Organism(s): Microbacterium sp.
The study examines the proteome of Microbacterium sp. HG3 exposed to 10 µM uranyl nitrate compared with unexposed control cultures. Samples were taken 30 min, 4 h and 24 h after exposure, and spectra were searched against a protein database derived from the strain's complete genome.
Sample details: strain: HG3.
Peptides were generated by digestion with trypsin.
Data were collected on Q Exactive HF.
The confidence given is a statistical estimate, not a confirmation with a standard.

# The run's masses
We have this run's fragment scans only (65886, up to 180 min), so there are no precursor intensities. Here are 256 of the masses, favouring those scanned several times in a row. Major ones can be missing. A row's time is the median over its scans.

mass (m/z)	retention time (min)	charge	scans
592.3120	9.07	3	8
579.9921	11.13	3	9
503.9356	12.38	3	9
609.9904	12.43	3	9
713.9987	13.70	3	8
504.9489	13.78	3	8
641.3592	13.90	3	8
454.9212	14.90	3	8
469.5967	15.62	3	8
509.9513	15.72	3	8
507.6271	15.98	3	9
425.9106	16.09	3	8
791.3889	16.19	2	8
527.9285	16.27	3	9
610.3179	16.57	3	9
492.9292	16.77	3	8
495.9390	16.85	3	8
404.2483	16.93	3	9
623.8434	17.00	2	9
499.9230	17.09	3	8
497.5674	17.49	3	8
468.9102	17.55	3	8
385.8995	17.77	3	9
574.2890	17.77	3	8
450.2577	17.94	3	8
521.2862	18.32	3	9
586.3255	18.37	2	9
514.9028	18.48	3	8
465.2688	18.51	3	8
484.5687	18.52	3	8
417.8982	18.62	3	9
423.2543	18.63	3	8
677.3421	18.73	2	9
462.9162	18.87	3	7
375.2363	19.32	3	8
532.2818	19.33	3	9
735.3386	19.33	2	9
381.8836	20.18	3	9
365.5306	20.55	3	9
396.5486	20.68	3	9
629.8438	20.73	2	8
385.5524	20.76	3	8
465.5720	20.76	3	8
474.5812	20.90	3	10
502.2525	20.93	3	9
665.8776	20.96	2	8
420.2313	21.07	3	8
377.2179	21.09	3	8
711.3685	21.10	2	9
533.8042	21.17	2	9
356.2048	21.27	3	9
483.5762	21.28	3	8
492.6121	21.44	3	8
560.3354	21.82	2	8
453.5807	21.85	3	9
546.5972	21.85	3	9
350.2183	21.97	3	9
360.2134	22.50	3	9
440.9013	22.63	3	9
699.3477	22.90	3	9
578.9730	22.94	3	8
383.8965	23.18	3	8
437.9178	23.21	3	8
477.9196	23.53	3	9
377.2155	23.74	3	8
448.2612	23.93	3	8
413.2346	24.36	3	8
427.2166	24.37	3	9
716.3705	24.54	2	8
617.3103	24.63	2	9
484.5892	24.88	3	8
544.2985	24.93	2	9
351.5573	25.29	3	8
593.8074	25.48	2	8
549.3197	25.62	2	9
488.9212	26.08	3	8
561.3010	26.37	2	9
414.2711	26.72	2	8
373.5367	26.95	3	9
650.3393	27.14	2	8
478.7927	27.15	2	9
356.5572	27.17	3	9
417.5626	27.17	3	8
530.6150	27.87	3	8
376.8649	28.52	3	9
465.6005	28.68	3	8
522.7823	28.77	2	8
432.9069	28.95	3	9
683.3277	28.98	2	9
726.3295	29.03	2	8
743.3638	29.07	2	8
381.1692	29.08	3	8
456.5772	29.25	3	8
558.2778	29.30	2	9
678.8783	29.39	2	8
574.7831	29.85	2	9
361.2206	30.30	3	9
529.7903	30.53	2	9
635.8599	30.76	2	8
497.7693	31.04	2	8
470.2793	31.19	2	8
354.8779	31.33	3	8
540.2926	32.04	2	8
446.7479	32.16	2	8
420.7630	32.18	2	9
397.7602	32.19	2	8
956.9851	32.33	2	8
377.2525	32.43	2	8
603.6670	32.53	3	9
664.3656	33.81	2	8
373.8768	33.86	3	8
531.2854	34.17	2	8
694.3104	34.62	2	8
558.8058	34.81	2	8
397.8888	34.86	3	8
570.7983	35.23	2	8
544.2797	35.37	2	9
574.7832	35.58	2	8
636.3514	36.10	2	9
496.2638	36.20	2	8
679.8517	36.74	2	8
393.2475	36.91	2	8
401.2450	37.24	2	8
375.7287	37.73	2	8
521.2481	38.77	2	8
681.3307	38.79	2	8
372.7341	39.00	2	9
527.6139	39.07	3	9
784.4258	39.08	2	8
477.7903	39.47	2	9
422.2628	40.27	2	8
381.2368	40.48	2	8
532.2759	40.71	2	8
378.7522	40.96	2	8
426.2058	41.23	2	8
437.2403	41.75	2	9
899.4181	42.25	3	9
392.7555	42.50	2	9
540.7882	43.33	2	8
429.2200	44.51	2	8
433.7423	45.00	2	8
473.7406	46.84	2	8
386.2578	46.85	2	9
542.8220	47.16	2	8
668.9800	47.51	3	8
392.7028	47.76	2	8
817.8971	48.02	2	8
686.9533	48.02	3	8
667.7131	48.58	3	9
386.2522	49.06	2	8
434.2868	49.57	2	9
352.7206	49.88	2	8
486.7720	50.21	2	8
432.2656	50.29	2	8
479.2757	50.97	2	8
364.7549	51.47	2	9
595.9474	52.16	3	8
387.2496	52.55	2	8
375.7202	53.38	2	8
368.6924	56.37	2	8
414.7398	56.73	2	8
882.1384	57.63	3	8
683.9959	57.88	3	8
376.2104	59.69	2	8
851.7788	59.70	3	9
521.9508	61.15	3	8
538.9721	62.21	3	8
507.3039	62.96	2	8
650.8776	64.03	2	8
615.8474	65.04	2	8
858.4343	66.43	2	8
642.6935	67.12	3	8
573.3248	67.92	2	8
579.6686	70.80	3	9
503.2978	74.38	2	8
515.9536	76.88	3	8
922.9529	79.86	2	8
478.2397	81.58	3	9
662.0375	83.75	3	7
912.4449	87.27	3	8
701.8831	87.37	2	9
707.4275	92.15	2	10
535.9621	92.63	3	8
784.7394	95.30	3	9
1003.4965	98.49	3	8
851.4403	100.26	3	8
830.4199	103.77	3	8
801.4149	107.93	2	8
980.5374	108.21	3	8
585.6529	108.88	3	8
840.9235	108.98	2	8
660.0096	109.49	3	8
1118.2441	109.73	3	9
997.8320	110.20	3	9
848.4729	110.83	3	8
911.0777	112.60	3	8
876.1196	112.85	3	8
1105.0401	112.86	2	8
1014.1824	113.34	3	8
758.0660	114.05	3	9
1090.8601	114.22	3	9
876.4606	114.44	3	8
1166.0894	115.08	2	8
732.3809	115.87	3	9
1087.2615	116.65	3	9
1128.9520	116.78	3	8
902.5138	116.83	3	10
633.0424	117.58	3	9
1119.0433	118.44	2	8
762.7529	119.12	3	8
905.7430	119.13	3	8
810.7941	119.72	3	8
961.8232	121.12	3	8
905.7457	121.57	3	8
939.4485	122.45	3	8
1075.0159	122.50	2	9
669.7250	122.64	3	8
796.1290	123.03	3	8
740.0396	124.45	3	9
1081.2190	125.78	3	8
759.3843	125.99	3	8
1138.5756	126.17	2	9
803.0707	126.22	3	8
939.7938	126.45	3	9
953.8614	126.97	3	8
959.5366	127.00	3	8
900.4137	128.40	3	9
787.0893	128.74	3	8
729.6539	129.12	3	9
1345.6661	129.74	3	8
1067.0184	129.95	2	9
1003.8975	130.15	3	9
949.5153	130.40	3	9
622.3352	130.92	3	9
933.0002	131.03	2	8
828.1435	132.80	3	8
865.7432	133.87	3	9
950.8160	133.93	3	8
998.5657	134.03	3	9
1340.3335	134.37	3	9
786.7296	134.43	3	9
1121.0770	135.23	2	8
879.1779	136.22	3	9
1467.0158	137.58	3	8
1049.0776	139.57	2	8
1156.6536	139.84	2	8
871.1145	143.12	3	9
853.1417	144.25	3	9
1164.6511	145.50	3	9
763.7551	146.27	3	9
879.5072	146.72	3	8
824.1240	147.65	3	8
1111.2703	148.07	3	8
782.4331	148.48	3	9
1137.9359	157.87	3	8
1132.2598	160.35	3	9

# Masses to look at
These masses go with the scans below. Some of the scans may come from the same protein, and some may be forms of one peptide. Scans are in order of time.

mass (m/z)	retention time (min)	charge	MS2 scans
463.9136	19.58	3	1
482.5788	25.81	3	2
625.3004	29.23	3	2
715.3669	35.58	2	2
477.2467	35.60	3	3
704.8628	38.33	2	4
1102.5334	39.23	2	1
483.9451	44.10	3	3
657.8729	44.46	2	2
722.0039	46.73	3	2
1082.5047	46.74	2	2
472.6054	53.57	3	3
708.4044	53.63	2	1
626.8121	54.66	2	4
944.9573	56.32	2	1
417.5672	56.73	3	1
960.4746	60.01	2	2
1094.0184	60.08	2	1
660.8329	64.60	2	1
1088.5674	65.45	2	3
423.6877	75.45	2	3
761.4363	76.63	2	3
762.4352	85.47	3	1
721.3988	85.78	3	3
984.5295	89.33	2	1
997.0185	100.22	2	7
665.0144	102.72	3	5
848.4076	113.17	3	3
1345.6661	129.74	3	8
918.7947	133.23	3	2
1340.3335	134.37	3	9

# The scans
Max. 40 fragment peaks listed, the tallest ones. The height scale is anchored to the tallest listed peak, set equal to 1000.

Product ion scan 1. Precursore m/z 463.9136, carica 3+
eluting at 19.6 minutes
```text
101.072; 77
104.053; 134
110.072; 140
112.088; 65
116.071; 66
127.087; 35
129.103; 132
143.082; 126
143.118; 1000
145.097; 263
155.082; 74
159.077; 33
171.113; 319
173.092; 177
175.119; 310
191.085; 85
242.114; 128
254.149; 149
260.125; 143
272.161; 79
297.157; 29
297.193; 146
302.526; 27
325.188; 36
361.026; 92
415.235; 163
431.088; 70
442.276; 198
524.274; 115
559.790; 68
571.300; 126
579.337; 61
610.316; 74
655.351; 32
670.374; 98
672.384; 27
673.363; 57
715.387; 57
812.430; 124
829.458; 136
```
Putative peptide: GLTASMPGSSAVRR, strong, 90%
Fragment assignments:
- 143.12: a2
- 171.11: b2
- 175.12: y1
- 145.10: TA-CO internal
- 173.09: TA internal
- 415.24: y8++
- 254.15: b3-H2O
- 260.13: TAS internal
- 829.46: y8
- 104.05: imm. M
- 242.11: PGS internal
- 812.43: y8-NH3
- 524.27: y10++
- 272.16: b3
- 155.08: PG internal
- 610.32: y12++
- 559.79: y11++
- 112.09: imm. R-NH3
- 715.39: y7-NH3
- 325.19: b4-H2O
- 127.09: PG-CO internal
- 159.08: AS internal

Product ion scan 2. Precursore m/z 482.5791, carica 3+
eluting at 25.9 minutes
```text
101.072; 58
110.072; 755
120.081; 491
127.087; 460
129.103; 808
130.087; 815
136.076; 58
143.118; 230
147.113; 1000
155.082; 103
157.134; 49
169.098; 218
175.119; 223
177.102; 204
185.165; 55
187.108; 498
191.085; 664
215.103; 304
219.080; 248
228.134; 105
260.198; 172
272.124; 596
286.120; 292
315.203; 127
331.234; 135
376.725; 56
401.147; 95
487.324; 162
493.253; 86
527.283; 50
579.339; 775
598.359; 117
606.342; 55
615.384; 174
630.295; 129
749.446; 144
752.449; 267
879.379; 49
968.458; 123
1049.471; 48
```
Putative peptide: M(ox)AGFDGVHQGVAIK, moderate, 75% / M(ox)AGFDGVHQGVALK, very weak, 25%
Fragment assignments, assuming the first:
- 147.11: y1
- 130.09: y1-NH3
- 129.10: y1-H2O
- 110.07: imm. H
- 191.09: a2
- 272.12: DGV internal
- 120.08: imm. F
- 752.45: y7
- 219.08: b2
- 615.38: y6
- 260.20: y2
- 487.32: y5
- 331.23: y3
- 598.36: y6-NH3
- 228.13: GVA internal
- 155.08: b2-CH4SO
- 101.07: imm. Q
- 376.73: y7++

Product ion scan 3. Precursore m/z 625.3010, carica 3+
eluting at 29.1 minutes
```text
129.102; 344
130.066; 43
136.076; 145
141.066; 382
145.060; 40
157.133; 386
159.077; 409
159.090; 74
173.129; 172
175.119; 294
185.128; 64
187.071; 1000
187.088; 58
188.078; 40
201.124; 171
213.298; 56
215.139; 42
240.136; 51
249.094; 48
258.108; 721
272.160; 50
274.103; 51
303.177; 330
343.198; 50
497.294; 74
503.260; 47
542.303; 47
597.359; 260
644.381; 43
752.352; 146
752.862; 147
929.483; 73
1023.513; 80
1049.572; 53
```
Putative peptide: GEAISGEEAERLEAEQR, strong, 90%
Fragment assignments:
- 187.07: b2
- 258.11: b3
- 159.08: a2
- 157.13: AI-CO internal
- 303.18: y2
- 175.12: y1
- 173.13: IS-CO internal
- 201.12: IS internal
- 752.35: y13++
- 185.13: AI internal
- 274.10: SGE internal
- 272.16: AIS internal
- 503.26: y4
- 145.06: SG internal

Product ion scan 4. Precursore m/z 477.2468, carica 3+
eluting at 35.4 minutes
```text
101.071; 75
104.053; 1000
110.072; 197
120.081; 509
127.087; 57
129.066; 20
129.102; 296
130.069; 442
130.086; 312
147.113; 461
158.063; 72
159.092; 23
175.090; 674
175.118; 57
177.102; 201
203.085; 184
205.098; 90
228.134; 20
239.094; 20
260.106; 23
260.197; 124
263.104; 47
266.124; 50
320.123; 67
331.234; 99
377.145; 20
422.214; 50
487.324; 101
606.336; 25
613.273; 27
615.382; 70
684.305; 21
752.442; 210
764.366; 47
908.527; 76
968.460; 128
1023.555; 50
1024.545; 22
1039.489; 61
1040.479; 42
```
Putative peptide: MAGFDGVHQGVAIK, moderate, 75% / MAGFDGVHQGVALK, very weak, 25%
Fragment assignments, assuming the first:
- 104.05: imm. M
- 175.09: a2
- 120.08: imm. F
- 147.11: y1
- 130.09: y1-NH3
- 129.10: y1-H2O
- 752.44: y7
- 177.10: GF-CO internal
- 110.07: imm. H
- 203.09: b2
- 260.20: y2
- 487.32: y5
- 331.23: y3
- 205.10: GF internal
- 908.53: y9
- 101.07: imm. Q
- 615.38: y6
- 320.12: GFD internal
- 266.12: HQ internal
- 422.21: GVHQ internal
- 1023.56: y10
- 263.10: FD internal
- 260.11: b3
- 377.15: GFDG internal
- 228.13: GVA internal
- 129.07: AG internal

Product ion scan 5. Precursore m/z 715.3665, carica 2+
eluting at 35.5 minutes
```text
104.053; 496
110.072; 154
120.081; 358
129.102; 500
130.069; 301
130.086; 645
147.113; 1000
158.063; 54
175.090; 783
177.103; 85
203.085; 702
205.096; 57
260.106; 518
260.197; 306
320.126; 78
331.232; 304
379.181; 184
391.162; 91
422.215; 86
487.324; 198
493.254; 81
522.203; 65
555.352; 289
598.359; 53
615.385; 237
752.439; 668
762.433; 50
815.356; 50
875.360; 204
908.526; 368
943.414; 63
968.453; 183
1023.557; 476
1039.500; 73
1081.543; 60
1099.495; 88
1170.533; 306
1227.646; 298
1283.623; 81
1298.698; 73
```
Putative peptide: MAGFDGVHQGVAIK, moderate, 75% / MAGFDGVHQGVALK, very weak, 25%
Fragment assignments, assuming the first:
- 147.11: y1
- 175.09: a2
- 203.09: b2
- 752.44: y7
- 130.09: y1-NH3
- 260.11: b3
- 129.10: y1-H2O
- 104.05: imm. M
- 1023.56: y10
- 908.53: y9
- 120.08: imm. F
- 260.20: y2
- 1170.53: b12
- 331.23: y3
- 1227.65: y12
- 615.39: y6
- 487.32: y5
- 110.07: imm. H
- 391.16: AGFD internal
- 1099.50: b11
- 422.22: GVHQ internal
- 177.10: GF-CO internal
- 1283.62: b13
- 320.13: GFD internal
- 1298.70: y13
- 522.20: b5
- 943.41: b9
- 205.10: GF internal
- 598.36: y6-NH3
- 815.36: b8

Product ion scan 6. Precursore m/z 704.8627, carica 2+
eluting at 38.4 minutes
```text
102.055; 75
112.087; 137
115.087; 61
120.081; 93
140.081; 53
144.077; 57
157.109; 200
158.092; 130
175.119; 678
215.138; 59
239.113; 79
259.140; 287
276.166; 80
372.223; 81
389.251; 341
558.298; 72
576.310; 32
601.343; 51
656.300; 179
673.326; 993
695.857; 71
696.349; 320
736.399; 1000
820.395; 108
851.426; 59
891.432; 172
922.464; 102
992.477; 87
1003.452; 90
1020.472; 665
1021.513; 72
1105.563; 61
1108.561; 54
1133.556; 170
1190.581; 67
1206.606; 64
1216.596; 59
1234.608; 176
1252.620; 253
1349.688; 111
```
Putative peptide: RGSSVADFAEITR, very strong, 99%
Fragment assignments:
- 736.40: y6
- 673.33: b7
- 175.12: y1
- 1020.47: b10
- 389.25: y3
- 696.35: parent-NH3++
- 259.14: y2-NH3
- 1252.62: y12
- 157.11: y1-H2O
- 656.30: b7-NH3
- 1234.61: b12
- 891.43: b9
- 1133.56: b11
- 112.09: imm. R-NH3
- 158.09: y1-NH3
- 820.40: b8
- 922.46: y8
- 120.08: imm. F
- 1003.45: b10-NH3
- 992.48: a10
- 372.22: y3-NH3
- 276.17: y2
- 102.06: imm. E
- 558.30: b6
- 695.86: parent-H2O++
- 1206.61: a12
- 1105.56: a11
- 851.43: y7
- 215.14: IT internal
- 1216.60: b12-H2O
- 1108.56: y10

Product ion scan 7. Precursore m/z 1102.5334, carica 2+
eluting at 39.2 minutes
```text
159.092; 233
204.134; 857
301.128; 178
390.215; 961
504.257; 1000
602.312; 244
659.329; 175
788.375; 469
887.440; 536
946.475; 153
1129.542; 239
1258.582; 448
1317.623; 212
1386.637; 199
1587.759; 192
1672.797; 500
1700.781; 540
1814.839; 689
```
Putative peptide: C(cam)RATIGEVGNAEQSNINWGK, very strong, 99%
Fragment assignments:
- 504.26: y4
- 390.22: y3
- 204.13: y2
- 1814.84: b17
- 1700.78: b16
- 887.44: b8
- 1672.80: a16
- 788.38: b7
- 1258.58: b12
- 602.31: b5
- 1129.54: b11
- 159.09: imm. W
- 1317.62: y12
- 1386.64: b13
- 301.13: NW internal
- 659.33: b6
- 946.48: y8

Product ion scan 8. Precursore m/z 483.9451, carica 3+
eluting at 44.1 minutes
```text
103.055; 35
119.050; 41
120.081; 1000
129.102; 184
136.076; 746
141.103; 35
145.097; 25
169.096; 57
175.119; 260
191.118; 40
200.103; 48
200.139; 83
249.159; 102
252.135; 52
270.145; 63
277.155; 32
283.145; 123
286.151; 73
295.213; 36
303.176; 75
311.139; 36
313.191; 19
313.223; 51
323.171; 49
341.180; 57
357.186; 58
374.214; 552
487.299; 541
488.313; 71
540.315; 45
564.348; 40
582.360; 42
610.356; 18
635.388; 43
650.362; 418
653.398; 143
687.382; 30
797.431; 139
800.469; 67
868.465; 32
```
Putative peptide: AKIPATAFYIAQR, very strong, 99%
Fragment assignments:
- 120.08: imm. F
- 136.08: imm. Y
- 374.21: y3
- 487.30: y4
- 650.36: y5
- 175.12: y1
- 653.40: b7
- 797.43: y6
- 283.15: FY-CO internal
- 249.16: YI-CO internal
- 200.14: b2
- 303.18: y2
- 286.15: y2-NH3
- 800.47: b8
- 270.15: PAT internal
- 357.19: y3-NH3
- 169.10: PA internal
- 341.18: PATA internal
- 252.14: PAT-H2O internal
- 313.22: b3
- 200.10: AQ internal
- 635.39: b7-H2O
- 582.36: b6
- 564.35: b6-H2O
- 311.14: FY internal
- 295.21: b3-H2O
- 141.10: PA-CO internal
- 868.47: y7
- 277.16: YI internal

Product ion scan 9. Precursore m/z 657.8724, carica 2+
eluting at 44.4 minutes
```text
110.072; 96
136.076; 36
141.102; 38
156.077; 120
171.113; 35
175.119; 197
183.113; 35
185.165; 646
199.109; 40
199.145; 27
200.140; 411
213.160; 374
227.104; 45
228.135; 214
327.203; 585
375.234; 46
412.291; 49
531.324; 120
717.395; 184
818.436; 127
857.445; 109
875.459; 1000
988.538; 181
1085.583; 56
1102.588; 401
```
Putative peptide: VINIGTGEGVTVR, very strong, 99%
Fragment assignments:
- 875.46: y9
- 185.17: a2
- 327.20: b3
- 200.14: IN-CO internal
- 1102.59: y11
- 213.16: b2
- 228.14: IN internal
- 175.12: y1
- 717.40: y7
- 988.54: y10
- 818.44: y8
- 531.32: y5
- 857.45: y9-H2O
- 375.23: y3
- 171.11: IG internal

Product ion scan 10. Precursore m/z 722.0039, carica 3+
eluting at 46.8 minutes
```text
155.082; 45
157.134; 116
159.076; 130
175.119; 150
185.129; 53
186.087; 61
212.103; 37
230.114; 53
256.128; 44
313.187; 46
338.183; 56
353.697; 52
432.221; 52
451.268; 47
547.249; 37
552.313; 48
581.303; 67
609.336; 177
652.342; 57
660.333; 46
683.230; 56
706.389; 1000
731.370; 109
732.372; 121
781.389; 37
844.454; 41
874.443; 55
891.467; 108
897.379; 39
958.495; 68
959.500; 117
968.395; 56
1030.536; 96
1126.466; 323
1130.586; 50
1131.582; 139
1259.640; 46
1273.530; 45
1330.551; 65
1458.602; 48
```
Putative peptide: SAATLHAEDDDFGQPGTLYR, very strong, 99%
Fragment assignments:
- 706.39: y6
- 1126.47: b11
- 609.34: y5
- 175.12: y1
- 159.08: b2
- 891.47: y8
- 581.30: b6
- 1330.55: b13
- 186.09: GQ internal
- 652.34: b7
- 338.18: y2
- 874.44: y8-NH3
- 230.11: b3
- 353.70: y6++
- 552.31: y4
- 1458.60: b14
- 451.27: y3
- 155.08: PG internal
- 1273.53: b12
- 256.13: PGT internal
- 212.10: b3-H2O
- 781.39: b8
Probable co-eluting peptide: AIQTANIALDAADR, 2+, precursor 721.88. Ions: b2 185.13, b3 313.19, y4 432.22, y5 547.25, y6 660.33, y7 731.37, y8 844.45, y9 958.50, y11 1130.59

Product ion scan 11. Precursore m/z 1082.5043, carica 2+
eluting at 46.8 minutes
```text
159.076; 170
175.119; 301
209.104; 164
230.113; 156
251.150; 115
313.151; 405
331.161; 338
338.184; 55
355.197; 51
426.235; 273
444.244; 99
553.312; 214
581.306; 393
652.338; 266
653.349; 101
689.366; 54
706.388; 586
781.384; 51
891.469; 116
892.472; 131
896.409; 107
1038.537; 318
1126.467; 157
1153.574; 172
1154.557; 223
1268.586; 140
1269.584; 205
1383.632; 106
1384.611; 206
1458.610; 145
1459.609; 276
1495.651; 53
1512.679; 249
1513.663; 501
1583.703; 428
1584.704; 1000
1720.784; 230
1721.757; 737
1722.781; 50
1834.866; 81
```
Same neutral mass as scan 10, in a different charge state and at about the same time. Recurring here: scan 10's b7, b8, b11, b14, y1, y2, y6 and y8.
Putative peptide: SAATLHAEDDDFGQPGTLYR, very strong, 99%
Fragment assignments:
- 706.39: y6
- 1583.70: y14
- 313.15: b4-H2O
- 581.31: b6
- 331.16: b4
- 1038.54: y9
- 175.12: y1
- 426.24: b5-H2O
- 652.34: b7
- 1512.68: y13
- 553.31: a6
- 1269.58: y11 13C
- 1153.57: y10
- 159.08: b2
- 209.10: HA internal
- 1126.47: b11
- 230.11: b3
- 1458.61: b14
- 1268.59: y11
- 892.47: y8 13C
- 891.47: y8
- 251.15: LH internal
- 896.41: b9
- 1383.63: y12
- 444.24: b5
- 338.18: y2
- 689.37: y6-NH3
- 1495.65: y13-NH3
- 781.38: b8

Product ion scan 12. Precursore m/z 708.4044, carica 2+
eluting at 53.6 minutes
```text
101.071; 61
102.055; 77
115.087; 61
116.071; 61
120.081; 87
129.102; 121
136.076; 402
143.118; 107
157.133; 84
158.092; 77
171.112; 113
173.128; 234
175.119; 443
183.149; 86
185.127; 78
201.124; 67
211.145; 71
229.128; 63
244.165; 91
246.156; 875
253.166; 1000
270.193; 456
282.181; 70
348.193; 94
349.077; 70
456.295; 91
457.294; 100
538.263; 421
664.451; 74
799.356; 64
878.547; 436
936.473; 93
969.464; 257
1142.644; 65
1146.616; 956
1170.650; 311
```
Putative peptide: IRPLALVDYEAR, very strong, 99%
Fragment assignments:
- 253.17: b2-NH3
- 1146.62: y10
- 246.16: y2
- 270.19: b2
- 175.12: y1
- 878.55: b8
- 538.26: y4
- 136.08: imm. Y
- 1170.65: b10
- 936.47: y8
- 183.15: PL-CO internal
- 157.13: LA-CO internal
- 185.13: LA internal
- 102.06: imm. E
- 158.09: y1-NH3
- 664.45: b6
- 211.15: PL internal
- 282.18: PLA internal
- 229.13: y2-NH3

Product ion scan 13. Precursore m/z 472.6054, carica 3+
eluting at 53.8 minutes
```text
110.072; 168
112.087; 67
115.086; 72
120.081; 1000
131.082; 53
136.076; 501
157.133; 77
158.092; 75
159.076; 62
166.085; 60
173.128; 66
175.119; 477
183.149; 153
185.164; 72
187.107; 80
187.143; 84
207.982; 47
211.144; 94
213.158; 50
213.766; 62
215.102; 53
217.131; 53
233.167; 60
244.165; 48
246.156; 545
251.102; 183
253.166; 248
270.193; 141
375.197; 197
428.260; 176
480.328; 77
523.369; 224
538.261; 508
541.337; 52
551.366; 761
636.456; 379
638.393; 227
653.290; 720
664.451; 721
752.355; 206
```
Same neutral mass as scan 12, in a different charge state and at about the same time. Recurring here: scan 12's b2, b6, y1, y2 and y4.
Putative peptide: IRPLALVDYEAR, very strong, 99%
Fragment assignments:
- 551.37: b5
- 664.45: b6
- 653.29: y5
- 246.16: y2
- 538.26: y4
- 136.08: imm. Y
- 175.12: y1
- 636.46: a6
- 253.17: b2-NH3
- 523.37: a5
- 752.36: y6
- 375.20: y3
- 183.15: PL-CO internal
- 270.19: b2
- 211.14: PL internal
- 187.11: VD-CO internal
- 480.33: b4
- 158.09: y1-NH3
- 185.16: LV-CO internal
- 112.09: imm. R-NH3
- 215.10: VD internal
- 213.16: LV internal

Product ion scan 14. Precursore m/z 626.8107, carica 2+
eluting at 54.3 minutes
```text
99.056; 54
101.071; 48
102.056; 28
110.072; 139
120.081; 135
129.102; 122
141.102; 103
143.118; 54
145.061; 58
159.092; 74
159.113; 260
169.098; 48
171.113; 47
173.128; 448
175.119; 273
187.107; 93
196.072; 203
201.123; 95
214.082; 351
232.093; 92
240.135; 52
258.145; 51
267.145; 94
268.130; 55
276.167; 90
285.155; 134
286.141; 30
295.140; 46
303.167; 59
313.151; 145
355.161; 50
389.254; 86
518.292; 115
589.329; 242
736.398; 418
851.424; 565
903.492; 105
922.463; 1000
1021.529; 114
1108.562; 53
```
Compared with scan 6, this peptide measures about 156.10 Da lighter. Recurring here: that scan's y1, y2, y3, y6, y7, y8 and y10.
Putative peptide: GSSVADFAEITR, very strong, 99%
Fragment assignments:
- 922.46: y8
- 851.42: y7
- 736.40: y6
- 214.08: b3-H2O
- 175.12: y1
- 159.11: SV-CO internal
- 589.33: y5
- 313.15: b4-H2O
- 120.08: imm. F
- 518.29: y4
- 1021.53: y9
- 187.11: SV internal
- 232.09: b3
- 276.17: y2
- 389.25: y3
- 145.06: b2
- 143.12: VA-CO internal
- 1108.56: y10
- 240.14: SVA-H2O internal
- 258.15: SVA internal
- 169.10: SV-H2O internal
- 171.11: VA internal
- 286.14: VAD internal
- 102.06: imm. E

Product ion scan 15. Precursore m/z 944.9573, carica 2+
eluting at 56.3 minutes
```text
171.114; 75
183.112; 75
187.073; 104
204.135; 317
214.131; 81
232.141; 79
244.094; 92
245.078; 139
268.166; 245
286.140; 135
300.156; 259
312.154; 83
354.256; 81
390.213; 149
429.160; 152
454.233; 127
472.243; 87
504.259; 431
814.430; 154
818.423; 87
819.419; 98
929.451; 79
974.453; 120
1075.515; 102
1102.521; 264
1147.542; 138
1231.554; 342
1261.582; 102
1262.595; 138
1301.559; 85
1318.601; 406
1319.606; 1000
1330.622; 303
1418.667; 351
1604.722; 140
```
Relative to scan 7, this peptide measures about 315.15 Da lighter. The peaks in common include scan 7's y2, y3 and y4.
Putative peptide: ATIGEVGNAEQ(deam)SNINWGK, weak, 50% / ATIGEVGN(deam)AEQSNINWGK, very weak, 20% / other, very weak, 30%
Fragment assignments, assuming the first:
- 504.26: y4
- 1318.60: y12
- 204.14: y2
- 300.16: IGE internal
- 268.17: b3-H2O
- 390.21: y3
- 1147.54: y10
- 1262.60: y11 13C
- 286.14: GEV internal
- 454.23: b5-H2O
- 1261.58: y11
- 818.42: y7
- 472.24: b5
- 1301.56: y12-NH3
- 929.45: y8-H2O

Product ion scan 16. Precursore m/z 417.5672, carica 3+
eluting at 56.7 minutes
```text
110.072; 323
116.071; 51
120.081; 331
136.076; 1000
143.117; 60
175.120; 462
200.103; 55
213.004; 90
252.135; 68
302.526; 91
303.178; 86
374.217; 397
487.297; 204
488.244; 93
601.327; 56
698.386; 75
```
Against scan 8, the neutral mass is about 199.13 Da lighter. Shared peaks include scan 8's y1, y2, y3 and y4. Moved by the same mass: scan 8's b8 to 601.33 (b6 here).
Putative peptide: IPATAFYIAQR, very strong, 99%
Fragment assignments:
- 136.08: imm. Y
- 175.12: y1
- 374.22: y3
- 120.08: imm. F
- 487.30: y4
- 303.18: y2
- 601.33: b6
- 200.10: AQ internal

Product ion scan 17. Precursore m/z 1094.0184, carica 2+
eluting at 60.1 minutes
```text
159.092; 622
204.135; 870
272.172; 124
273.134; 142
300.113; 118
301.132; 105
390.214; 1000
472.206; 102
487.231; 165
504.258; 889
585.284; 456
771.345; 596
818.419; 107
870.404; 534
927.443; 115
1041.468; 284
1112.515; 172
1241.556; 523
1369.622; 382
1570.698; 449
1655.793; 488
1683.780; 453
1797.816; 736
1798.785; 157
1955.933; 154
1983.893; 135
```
Compared with scan 7, this peptide measures about 17.03 Da lighter. The peaks in common include scan 7's y2, y3 and y4. Moved by the same mass: scan 7's b5 to 585.28, b7 to 771.35, b8 to 870.40, b11 to 1112.52, b12 to 1241.56.
Putative peptide: C(pyrocam)RATIGEVGNAEQSNINWGK, moderate, 70% / other, very weak, 30%
Fragment assignments:
- 390.21: y3
- 504.26: y4
- 204.14: y2
- 1797.82: b17
- 159.09: imm. W
- 771.35: b7
- 870.40: b8
- 1241.56: b12
- 1655.79: a16
- 585.28: b5
- 1683.78: b16
- 1570.70: b15
- 1369.62: b13
- 1041.47: b10
- 1112.52: b11
- 487.23: y4-NH3
- 273.13: NW-CO internal
- 1983.89: b18
- 300.11: b2
- 927.44: b9
- 818.42: y7
- 301.13: NW internal
- 472.21: b4

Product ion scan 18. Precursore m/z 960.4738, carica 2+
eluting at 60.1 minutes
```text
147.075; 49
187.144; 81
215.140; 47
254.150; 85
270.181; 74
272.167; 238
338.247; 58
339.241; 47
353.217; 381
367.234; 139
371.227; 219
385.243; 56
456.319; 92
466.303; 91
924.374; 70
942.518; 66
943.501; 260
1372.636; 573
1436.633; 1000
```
Putative peptide: VGITLPSGSALSEEQM(ox)ER, weak, 60% / other, weak, 40%
Fragment assignments:
- 1436.63: y13
- 1372.64: y13-CH4SO
- 353.22: b4-H2O
- 371.23: b4
- 466.30: b5-H2O
- 187.14: IT-CO internal
- 270.18: b3
- 924.37: y7
- 385.24: GITL internal
- 215.14: IT internal

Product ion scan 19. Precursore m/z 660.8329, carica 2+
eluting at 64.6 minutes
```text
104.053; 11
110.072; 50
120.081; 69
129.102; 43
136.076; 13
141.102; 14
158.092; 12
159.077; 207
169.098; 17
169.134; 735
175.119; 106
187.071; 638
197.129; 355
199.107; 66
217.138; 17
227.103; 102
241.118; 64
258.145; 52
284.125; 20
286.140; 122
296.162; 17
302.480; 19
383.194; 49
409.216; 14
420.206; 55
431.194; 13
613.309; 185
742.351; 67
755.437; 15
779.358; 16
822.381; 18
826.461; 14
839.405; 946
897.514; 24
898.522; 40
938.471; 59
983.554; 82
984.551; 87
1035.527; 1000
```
Putative peptide: DAVPVPEGFAYR, very strong, 99%
Fragment assignments:
- 1035.53: y9
- 839.41: y7
- 169.13: VP-CO internal
- 187.07: b2
- 197.13: VP internal
- 159.08: a2
- 613.31: y5
- 286.14: b3
- 175.12: y1
- 227.10: PE internal
- 120.08: imm. F
- 742.35: y6
- 199.11: PE-CO internal
- 938.47: y8
- 420.21: y7++
- 258.15: a3
- 383.19: b4
- 284.13: PEG internal
- 822.38: y7-NH3
- 409.22: y3
- 136.08: imm. Y
- 431.19: PEGF internal
- 158.09: y1-NH3

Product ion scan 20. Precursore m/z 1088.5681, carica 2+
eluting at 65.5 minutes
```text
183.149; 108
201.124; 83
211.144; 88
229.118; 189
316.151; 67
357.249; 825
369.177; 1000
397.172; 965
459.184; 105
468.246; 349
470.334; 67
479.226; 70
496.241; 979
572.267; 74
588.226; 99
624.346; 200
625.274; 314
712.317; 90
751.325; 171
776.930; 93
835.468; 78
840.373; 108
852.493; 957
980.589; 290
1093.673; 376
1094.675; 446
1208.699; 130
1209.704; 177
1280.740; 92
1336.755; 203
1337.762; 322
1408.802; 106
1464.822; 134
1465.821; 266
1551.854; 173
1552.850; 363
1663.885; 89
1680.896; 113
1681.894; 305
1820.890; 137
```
Putative peptide: (pyro)-QGDIVESGAGADIKPGNNLPLK, very strong, 99%
Fragment assignments:
- 369.18: a4
- 496.24: b5
- 397.17: b4
- 852.49: y8
- 357.25: y3
- 1094.68: y10 13C
- 1093.67: y10
- 468.25: a5
- 1337.76: y13 13C
- 980.59: y9
- 1336.76: y13
- 229.12: DI internal
- 1209.70: y11 13C
- 1551.85: y16
- 751.33: b8-H2O
- 1464.82: y15
- 1208.70: y11
- 1680.90: y17
- 840.37: b9
- 183.15: LP-CO internal
- 712.32: b7
- 211.14: LP internal
- 201.12: DI-CO internal
- 835.47: y8-NH3
- 316.15: VES internal
- 470.33: y4

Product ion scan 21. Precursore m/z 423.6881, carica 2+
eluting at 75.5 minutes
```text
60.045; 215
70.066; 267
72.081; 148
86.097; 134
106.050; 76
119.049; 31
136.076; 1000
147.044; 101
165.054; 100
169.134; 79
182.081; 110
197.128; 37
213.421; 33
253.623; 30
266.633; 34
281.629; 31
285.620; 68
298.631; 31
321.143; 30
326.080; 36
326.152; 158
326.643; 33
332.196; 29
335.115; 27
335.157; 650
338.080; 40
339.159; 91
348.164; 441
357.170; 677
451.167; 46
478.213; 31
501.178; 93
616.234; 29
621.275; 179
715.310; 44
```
Putative peptide: unassigned

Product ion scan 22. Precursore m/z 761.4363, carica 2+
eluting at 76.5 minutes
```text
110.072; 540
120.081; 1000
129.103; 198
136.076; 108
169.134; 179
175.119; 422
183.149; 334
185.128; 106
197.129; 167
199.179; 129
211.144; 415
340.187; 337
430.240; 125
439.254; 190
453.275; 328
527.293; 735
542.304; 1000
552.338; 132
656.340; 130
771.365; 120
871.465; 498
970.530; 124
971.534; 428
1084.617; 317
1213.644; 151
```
Putative peptide: VPLELVTIDPAAQR, strong, 90%
Fragment assignments:
- 542.30: y5
- 871.47: y8
- 175.12: y1
- 340.19: PLE internal
- 439.25: b4
- 169.13: a2
- 197.13: b2
- 552.34: b5
- 970.53: y9

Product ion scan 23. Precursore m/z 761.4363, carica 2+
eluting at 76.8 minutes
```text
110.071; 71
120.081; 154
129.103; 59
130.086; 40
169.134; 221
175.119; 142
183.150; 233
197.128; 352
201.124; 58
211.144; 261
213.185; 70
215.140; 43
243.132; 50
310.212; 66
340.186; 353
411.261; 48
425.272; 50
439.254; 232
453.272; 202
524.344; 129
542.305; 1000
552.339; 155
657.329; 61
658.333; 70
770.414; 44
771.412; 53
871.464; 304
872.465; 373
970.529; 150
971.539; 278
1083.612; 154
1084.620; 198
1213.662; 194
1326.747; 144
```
The same precursor as scan 22 and at about the same time. Recurring here: that scan's b2, b4, b5, y1, y5, y8 and y9.
Putative peptide: VPLELVTIDPAAQR, very strong, 99%
Fragment assignments:
- 542.31: y5
- 340.19: PLE internal
- 197.13: b2
- 871.46: y8
- 211.14: PL internal
- 183.15: PL-CO internal
- 439.25: b4
- 169.13: a2
- 453.27: PLEL internal
- 1084.62: y10 13C
- 552.34: b5
- 1083.61: y10
- 970.53: y9
- 175.12: y1
- 524.34: a5
- 310.21: b3
- 657.33: y6
- 201.12: VT internal
- 243.13: LE internal
- 411.26: a4
- 770.41: y7
- 215.14: TI internal

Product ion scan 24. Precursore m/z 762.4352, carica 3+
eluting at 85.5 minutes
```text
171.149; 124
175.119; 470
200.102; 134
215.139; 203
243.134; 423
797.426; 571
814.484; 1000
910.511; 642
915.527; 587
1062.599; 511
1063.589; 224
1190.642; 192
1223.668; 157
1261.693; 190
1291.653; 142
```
Putative peptide: QRELQAAILAQFTPQTVLTR as its M+1 isotope, strong, 90%
Fragment assignments:
- 814.48: y7
- 910.51: b8
- 915.53: y8
- 797.43: b7
- 1062.60: y9
- 175.12: y1
- 243.13: EL internal
- 215.14: LT internal
- 1190.64: y10
- 1261.69: y11
- 200.10: QA internal

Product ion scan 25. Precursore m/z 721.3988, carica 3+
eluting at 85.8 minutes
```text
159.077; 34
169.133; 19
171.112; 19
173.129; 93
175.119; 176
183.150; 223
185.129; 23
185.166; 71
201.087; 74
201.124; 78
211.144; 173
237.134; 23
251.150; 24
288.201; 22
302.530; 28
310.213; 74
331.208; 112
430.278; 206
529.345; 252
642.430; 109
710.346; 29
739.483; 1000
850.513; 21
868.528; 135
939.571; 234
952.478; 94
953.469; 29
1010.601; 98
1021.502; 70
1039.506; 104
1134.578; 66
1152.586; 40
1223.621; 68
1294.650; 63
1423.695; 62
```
Putative peptide: GTDTVVHLESLAAEPLVVGVR, very strong, 99%
Fragment assignments:
- 739.48: y7
- 529.35: y5
- 939.57: y9
- 183.15: PL-CO internal
- 430.28: y4
- 175.12: y1
- 211.14: PL internal
- 868.53: y8
- 331.21: y3
- 642.43: y6
- 1039.51: b10
- 1010.60: y10
- 952.48: b9
- 173.13: TV-CO internal
- 201.12: TV internal
- 201.09: AE internal
- 310.21: PLV internal
- 1021.50: b10-H2O
- 1223.62: b12
- 1134.58: b11-H2O
- 1294.65: b13
- 1423.70: b14
- 1152.59: b11
- 159.08: b2
- 710.35: b7
- 251.15: HL internal
- 237.13: VH internal
- 185.13: LA internal
- 850.51: y8-H2O

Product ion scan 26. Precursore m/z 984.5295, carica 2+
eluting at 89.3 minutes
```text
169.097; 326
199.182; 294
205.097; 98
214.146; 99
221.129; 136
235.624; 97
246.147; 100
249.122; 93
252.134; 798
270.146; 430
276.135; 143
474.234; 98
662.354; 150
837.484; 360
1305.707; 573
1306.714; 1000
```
Putative peptide: LLSTTLHAPELEPATFGAV as its M+1 isotope, weak, 60% / other, weak, 40%
Fragment assignments:
- 1306.71: b12 13C
- 252.13: PAT-H2O internal
- 1305.71: b12
- 270.15: PAT internal
- 837.48: b8
- 199.18: a2
- 662.35: y7
- 276.14: FGA internal
- 246.15: y3
- 474.23: PATFG internal

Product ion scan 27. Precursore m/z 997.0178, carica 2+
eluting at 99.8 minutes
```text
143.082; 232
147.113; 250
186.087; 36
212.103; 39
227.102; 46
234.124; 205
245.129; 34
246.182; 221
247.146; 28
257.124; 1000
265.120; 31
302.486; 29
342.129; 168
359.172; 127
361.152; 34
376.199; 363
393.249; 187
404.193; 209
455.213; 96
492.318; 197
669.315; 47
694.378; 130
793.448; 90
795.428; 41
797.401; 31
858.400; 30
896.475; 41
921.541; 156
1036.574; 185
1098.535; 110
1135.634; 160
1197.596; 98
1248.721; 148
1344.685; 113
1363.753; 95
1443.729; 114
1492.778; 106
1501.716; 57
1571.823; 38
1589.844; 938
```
Putative peptide: AANFPEDLVDKVSDVFVK, very strong, 99%
Fragment assignments:
- 257.12: b3
- 1589.84: y14
- 376.20: a4
- 147.11: y1
- 143.08: b2
- 246.18: y2
- 404.19: b4
- 492.32: y4
- 393.25: y3
- 1036.57: y9
- 342.13: PED internal
- 1135.63: y10
- 921.54: y8
- 1248.72: y11
- 694.38: y6
- 359.17: NFP internal
- 1492.78: y13
- 455.21: PEDL internal
- 1363.75: y12
- 793.45: y7
- 1501.72: b14
- 227.10: PE internal
- 795.43: y14++
- 1571.82: y14-H2O
- 186.09: AN internal
- 245.13: FP internal
- 858.40: b8
- 247.15: VF internal

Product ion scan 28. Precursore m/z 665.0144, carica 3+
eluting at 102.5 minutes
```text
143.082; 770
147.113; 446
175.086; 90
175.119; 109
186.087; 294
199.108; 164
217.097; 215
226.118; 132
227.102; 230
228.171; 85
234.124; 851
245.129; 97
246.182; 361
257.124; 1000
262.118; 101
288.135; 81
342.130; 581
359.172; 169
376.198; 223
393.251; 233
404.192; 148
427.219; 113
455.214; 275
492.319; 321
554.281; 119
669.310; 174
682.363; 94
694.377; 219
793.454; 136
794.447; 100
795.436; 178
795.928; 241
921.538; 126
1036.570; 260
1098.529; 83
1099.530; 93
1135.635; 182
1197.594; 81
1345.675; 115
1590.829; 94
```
The same neutral mass as scan 27, at another charge, but 3 min later. The peaks in common include that scan's y2, y3, y4, y6, y7, y8, y9 and y10.
Putative peptide: AANFPEDLVDKVSDVFVK, very strong, 99%
Fragment assignments:
- 257.12: b3
- 234.12: NF-CO internal
- 143.08: b2
- 342.13: PED internal
- 147.11: y1
- 246.18: y2
- 492.32: y4
- 186.09: AN internal
- 455.21: PEDL internal
- 1036.57: y9
- 393.25: y3
- 227.10: PE internal
- 376.20: a4
- 694.38: y6
- 1135.64: y10
- 669.31: PEDLVD internal
- 359.17: NFP internal
- 199.11: PE-CO internal
- 404.19: b4
- 793.45: y7
- 921.54: y8
- 554.28: PEDLV internal
- 262.12: NF internal
- 245.13: FP internal
- 228.17: y2-H2O

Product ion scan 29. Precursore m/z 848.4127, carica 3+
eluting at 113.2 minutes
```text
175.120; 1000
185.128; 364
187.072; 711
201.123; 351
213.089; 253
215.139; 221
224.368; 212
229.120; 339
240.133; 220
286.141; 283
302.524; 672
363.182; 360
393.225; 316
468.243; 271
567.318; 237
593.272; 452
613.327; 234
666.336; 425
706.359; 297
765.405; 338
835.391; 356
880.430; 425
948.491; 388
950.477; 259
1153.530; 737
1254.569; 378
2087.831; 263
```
Putative peptide: no reliable match

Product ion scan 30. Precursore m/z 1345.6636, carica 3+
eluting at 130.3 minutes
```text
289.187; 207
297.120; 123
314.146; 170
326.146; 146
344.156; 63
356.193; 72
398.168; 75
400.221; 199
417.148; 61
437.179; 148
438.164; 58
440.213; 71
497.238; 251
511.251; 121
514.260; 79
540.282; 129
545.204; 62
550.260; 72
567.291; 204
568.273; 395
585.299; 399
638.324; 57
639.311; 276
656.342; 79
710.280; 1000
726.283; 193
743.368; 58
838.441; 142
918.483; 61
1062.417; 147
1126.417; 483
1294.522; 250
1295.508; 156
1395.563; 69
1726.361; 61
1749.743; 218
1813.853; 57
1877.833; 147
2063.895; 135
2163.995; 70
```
Putative peptide: SALQNAASIAALFLTTEAVVADKPEKTPAPM(ox)GDPSGGMDF, moderate, 70% / SALQNAASIAALFLTTEAVVADKPEKTPAPMGDPSGGM(ox)DF, very weak, 20%
Fragment assignments, assuming the first:
- 710.28: y7
- 1126.42: y11
- 585.30: b6
- 568.27: b6-NH3
- 639.31: b7-NH3
- 497.24: b5-NH3
- 1294.52: y13
- 1749.74: y17
- 567.29: b6-H2O
- 400.22: b4
- 314.15: QNA internal
- 1062.42: y11-CH4SO
- 1877.83: y18
- 838.44: b9-H2O
- 2063.90: y20
- 656.34: b7
- 514.26: b5
- 356.19: LQN internal
- 1395.56: y14
- 344.16: NAAS internal
- 545.20: PSGGMD internal
- 743.37: b8
- 638.32: b7-H2O

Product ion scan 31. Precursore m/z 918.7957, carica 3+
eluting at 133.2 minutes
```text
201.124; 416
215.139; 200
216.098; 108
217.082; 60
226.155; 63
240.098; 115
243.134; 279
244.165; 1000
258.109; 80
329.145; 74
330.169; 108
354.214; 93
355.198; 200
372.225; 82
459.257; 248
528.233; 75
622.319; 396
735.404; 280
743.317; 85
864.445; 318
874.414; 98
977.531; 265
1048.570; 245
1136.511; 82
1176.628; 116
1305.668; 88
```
Putative peptide: SLESESQIFDVTLEQALEIYSQPK, very strong, 99%
Fragment assignments:
- 244.17: y2
- 201.12: b2
- 622.32: y5
- 864.45: y7
- 735.40: y6
- 243.13: LE internal
- 977.53: y8
- 459.26: y4
- 1048.57: y9
- 215.14: TL internal
- 355.20: y3-NH3
- 1176.63: y10
- 240.10: EQ-H2O internal
- 330.17: b3
- 216.10: SQ internal
- 874.41: b8
- 354.21: y3-H2O
- 1305.67: y11
- 743.32: b7-H2O
- 372.23: y3
- 1136.51: b10
- 258.11: EQ internal
- 528.23: b5-H2O
- 329.15: EQA internal
- 226.16: y2-H2O
- 217.08: ES internal

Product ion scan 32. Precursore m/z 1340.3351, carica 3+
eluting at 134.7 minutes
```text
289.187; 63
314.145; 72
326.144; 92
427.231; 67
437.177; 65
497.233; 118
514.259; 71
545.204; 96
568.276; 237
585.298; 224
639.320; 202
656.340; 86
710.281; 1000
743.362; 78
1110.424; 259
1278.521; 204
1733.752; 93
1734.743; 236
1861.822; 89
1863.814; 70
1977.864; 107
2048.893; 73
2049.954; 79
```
Putative peptide: SALQNAASIAALFLTTEAVVADKPEKTPAPMGDPSGGMDF, weak, 60% / other, weak, 40%
Fragment assignments:
- 710.28: y7
- 1110.42: y11
- 568.28: b6-NH3
- 585.30: b6
- 1278.52: y13
- 639.32: b7-NH3
- 497.23: b5-NH3
- 545.20: PSGGMD internal
- 1733.75: y17
- 1861.82: y18
- 656.34: b7
- 743.36: b8
- 314.15: QNA internal
- 514.26: b5
- 427.23: ALQN internal

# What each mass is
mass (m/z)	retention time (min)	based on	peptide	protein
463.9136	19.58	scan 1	GLTASMPGSSAVRR	-
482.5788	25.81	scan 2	M(ox)AGFDGVHQGVAIK (I or L uncertain)	rlmB
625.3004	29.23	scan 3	GEAISGEEAERLEAEQR	-
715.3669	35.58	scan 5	MAGFDGVHQGVAIK (I or L uncertain)	rlmB
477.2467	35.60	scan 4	MAGFDGVHQGVAIK (I or L uncertain)	rlmB
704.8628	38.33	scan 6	RGSSVADFAEITR	rplB
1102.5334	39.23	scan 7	C(cam)RATIGEVGNAEQSNINWGK	rplB
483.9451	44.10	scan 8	AKIPATAFYIAQR	rlmB
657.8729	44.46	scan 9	VINIGTGEGVTVR	-
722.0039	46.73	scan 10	SAATLHAEDDDFGQPGTLYR	-
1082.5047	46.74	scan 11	SAATLHAEDDDFGQPGTLYR	-
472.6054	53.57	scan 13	IRPLALVDYEAR	-
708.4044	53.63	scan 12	IRPLALVDYEAR	-
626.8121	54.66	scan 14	GSSVADFAEITR	rplB
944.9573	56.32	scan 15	ATIGEVGNAEQ(deam)SNINWGK (uncertain)	rplB, if the peptide is right
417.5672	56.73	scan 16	IPATAFYIAQR	rlmB
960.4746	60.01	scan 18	VGITLPSGSALSEEQM(ox)ER (uncertain)	-
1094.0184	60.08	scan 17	C(pyrocam)RATIGEVGNAEQSNINWGK (uncertain)	rplB, if the peptide is right
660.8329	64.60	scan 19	DAVPVPEGFAYR	-
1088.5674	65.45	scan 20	(pyro)-QGDIVESGAGADIKPGNNLPLK	rplB
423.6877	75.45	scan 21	not assigned	-
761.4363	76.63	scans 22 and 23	VPLELVTIDPAAQR	-
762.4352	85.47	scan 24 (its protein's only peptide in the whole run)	QRELQAAILAQFTPQTVLTR as its M+1 isotope	LCP family protein (A0AAJ5SK10) (rests on one peptide)
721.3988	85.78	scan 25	GTDTVVHLESLAAEPLVVGVR	-
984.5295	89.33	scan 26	LLSTTLHAPELEPATFGAV as its M+1 isotope (uncertain)	-
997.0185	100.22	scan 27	AANFPEDLVDKVSDVFVK	-
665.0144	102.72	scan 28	AANFPEDLVDKVSDVFVK	-
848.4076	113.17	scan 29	not assigned	-
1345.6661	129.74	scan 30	SALQNAASIAALFLTTEAVVADKPEKTPAPM(ox)GDPSGGMDF (site uncertain)	-
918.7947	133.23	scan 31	SLESESQIFDVTLEQALEIYSQPK	-
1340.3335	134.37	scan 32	SALQNAASIAALFLTTEAVVADKPEKTPAPMGDPSGGMDF (uncertain)	-

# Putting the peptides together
- Scans 2, 4, 5, 8 and 16: 3 peptides of 23S rRNA (Guanosine(2251)-2'-O)-methyltransferase RlmB (rlmB, A0ACD4B478, Microbacterium maritypicum). These scans cover residues 104-116 and 148-161 of its 337 residues.
- Scans 6, 7, 14 and 20: 4 peptides of 50S ribosomal protein L2 (rplB, A0ACD4B3S3, Microbacterium maritypicum). These scans cover residues 14-26, 113-134 and 189-208 of its 279 residues. Scans 15 and 17 may belong here too.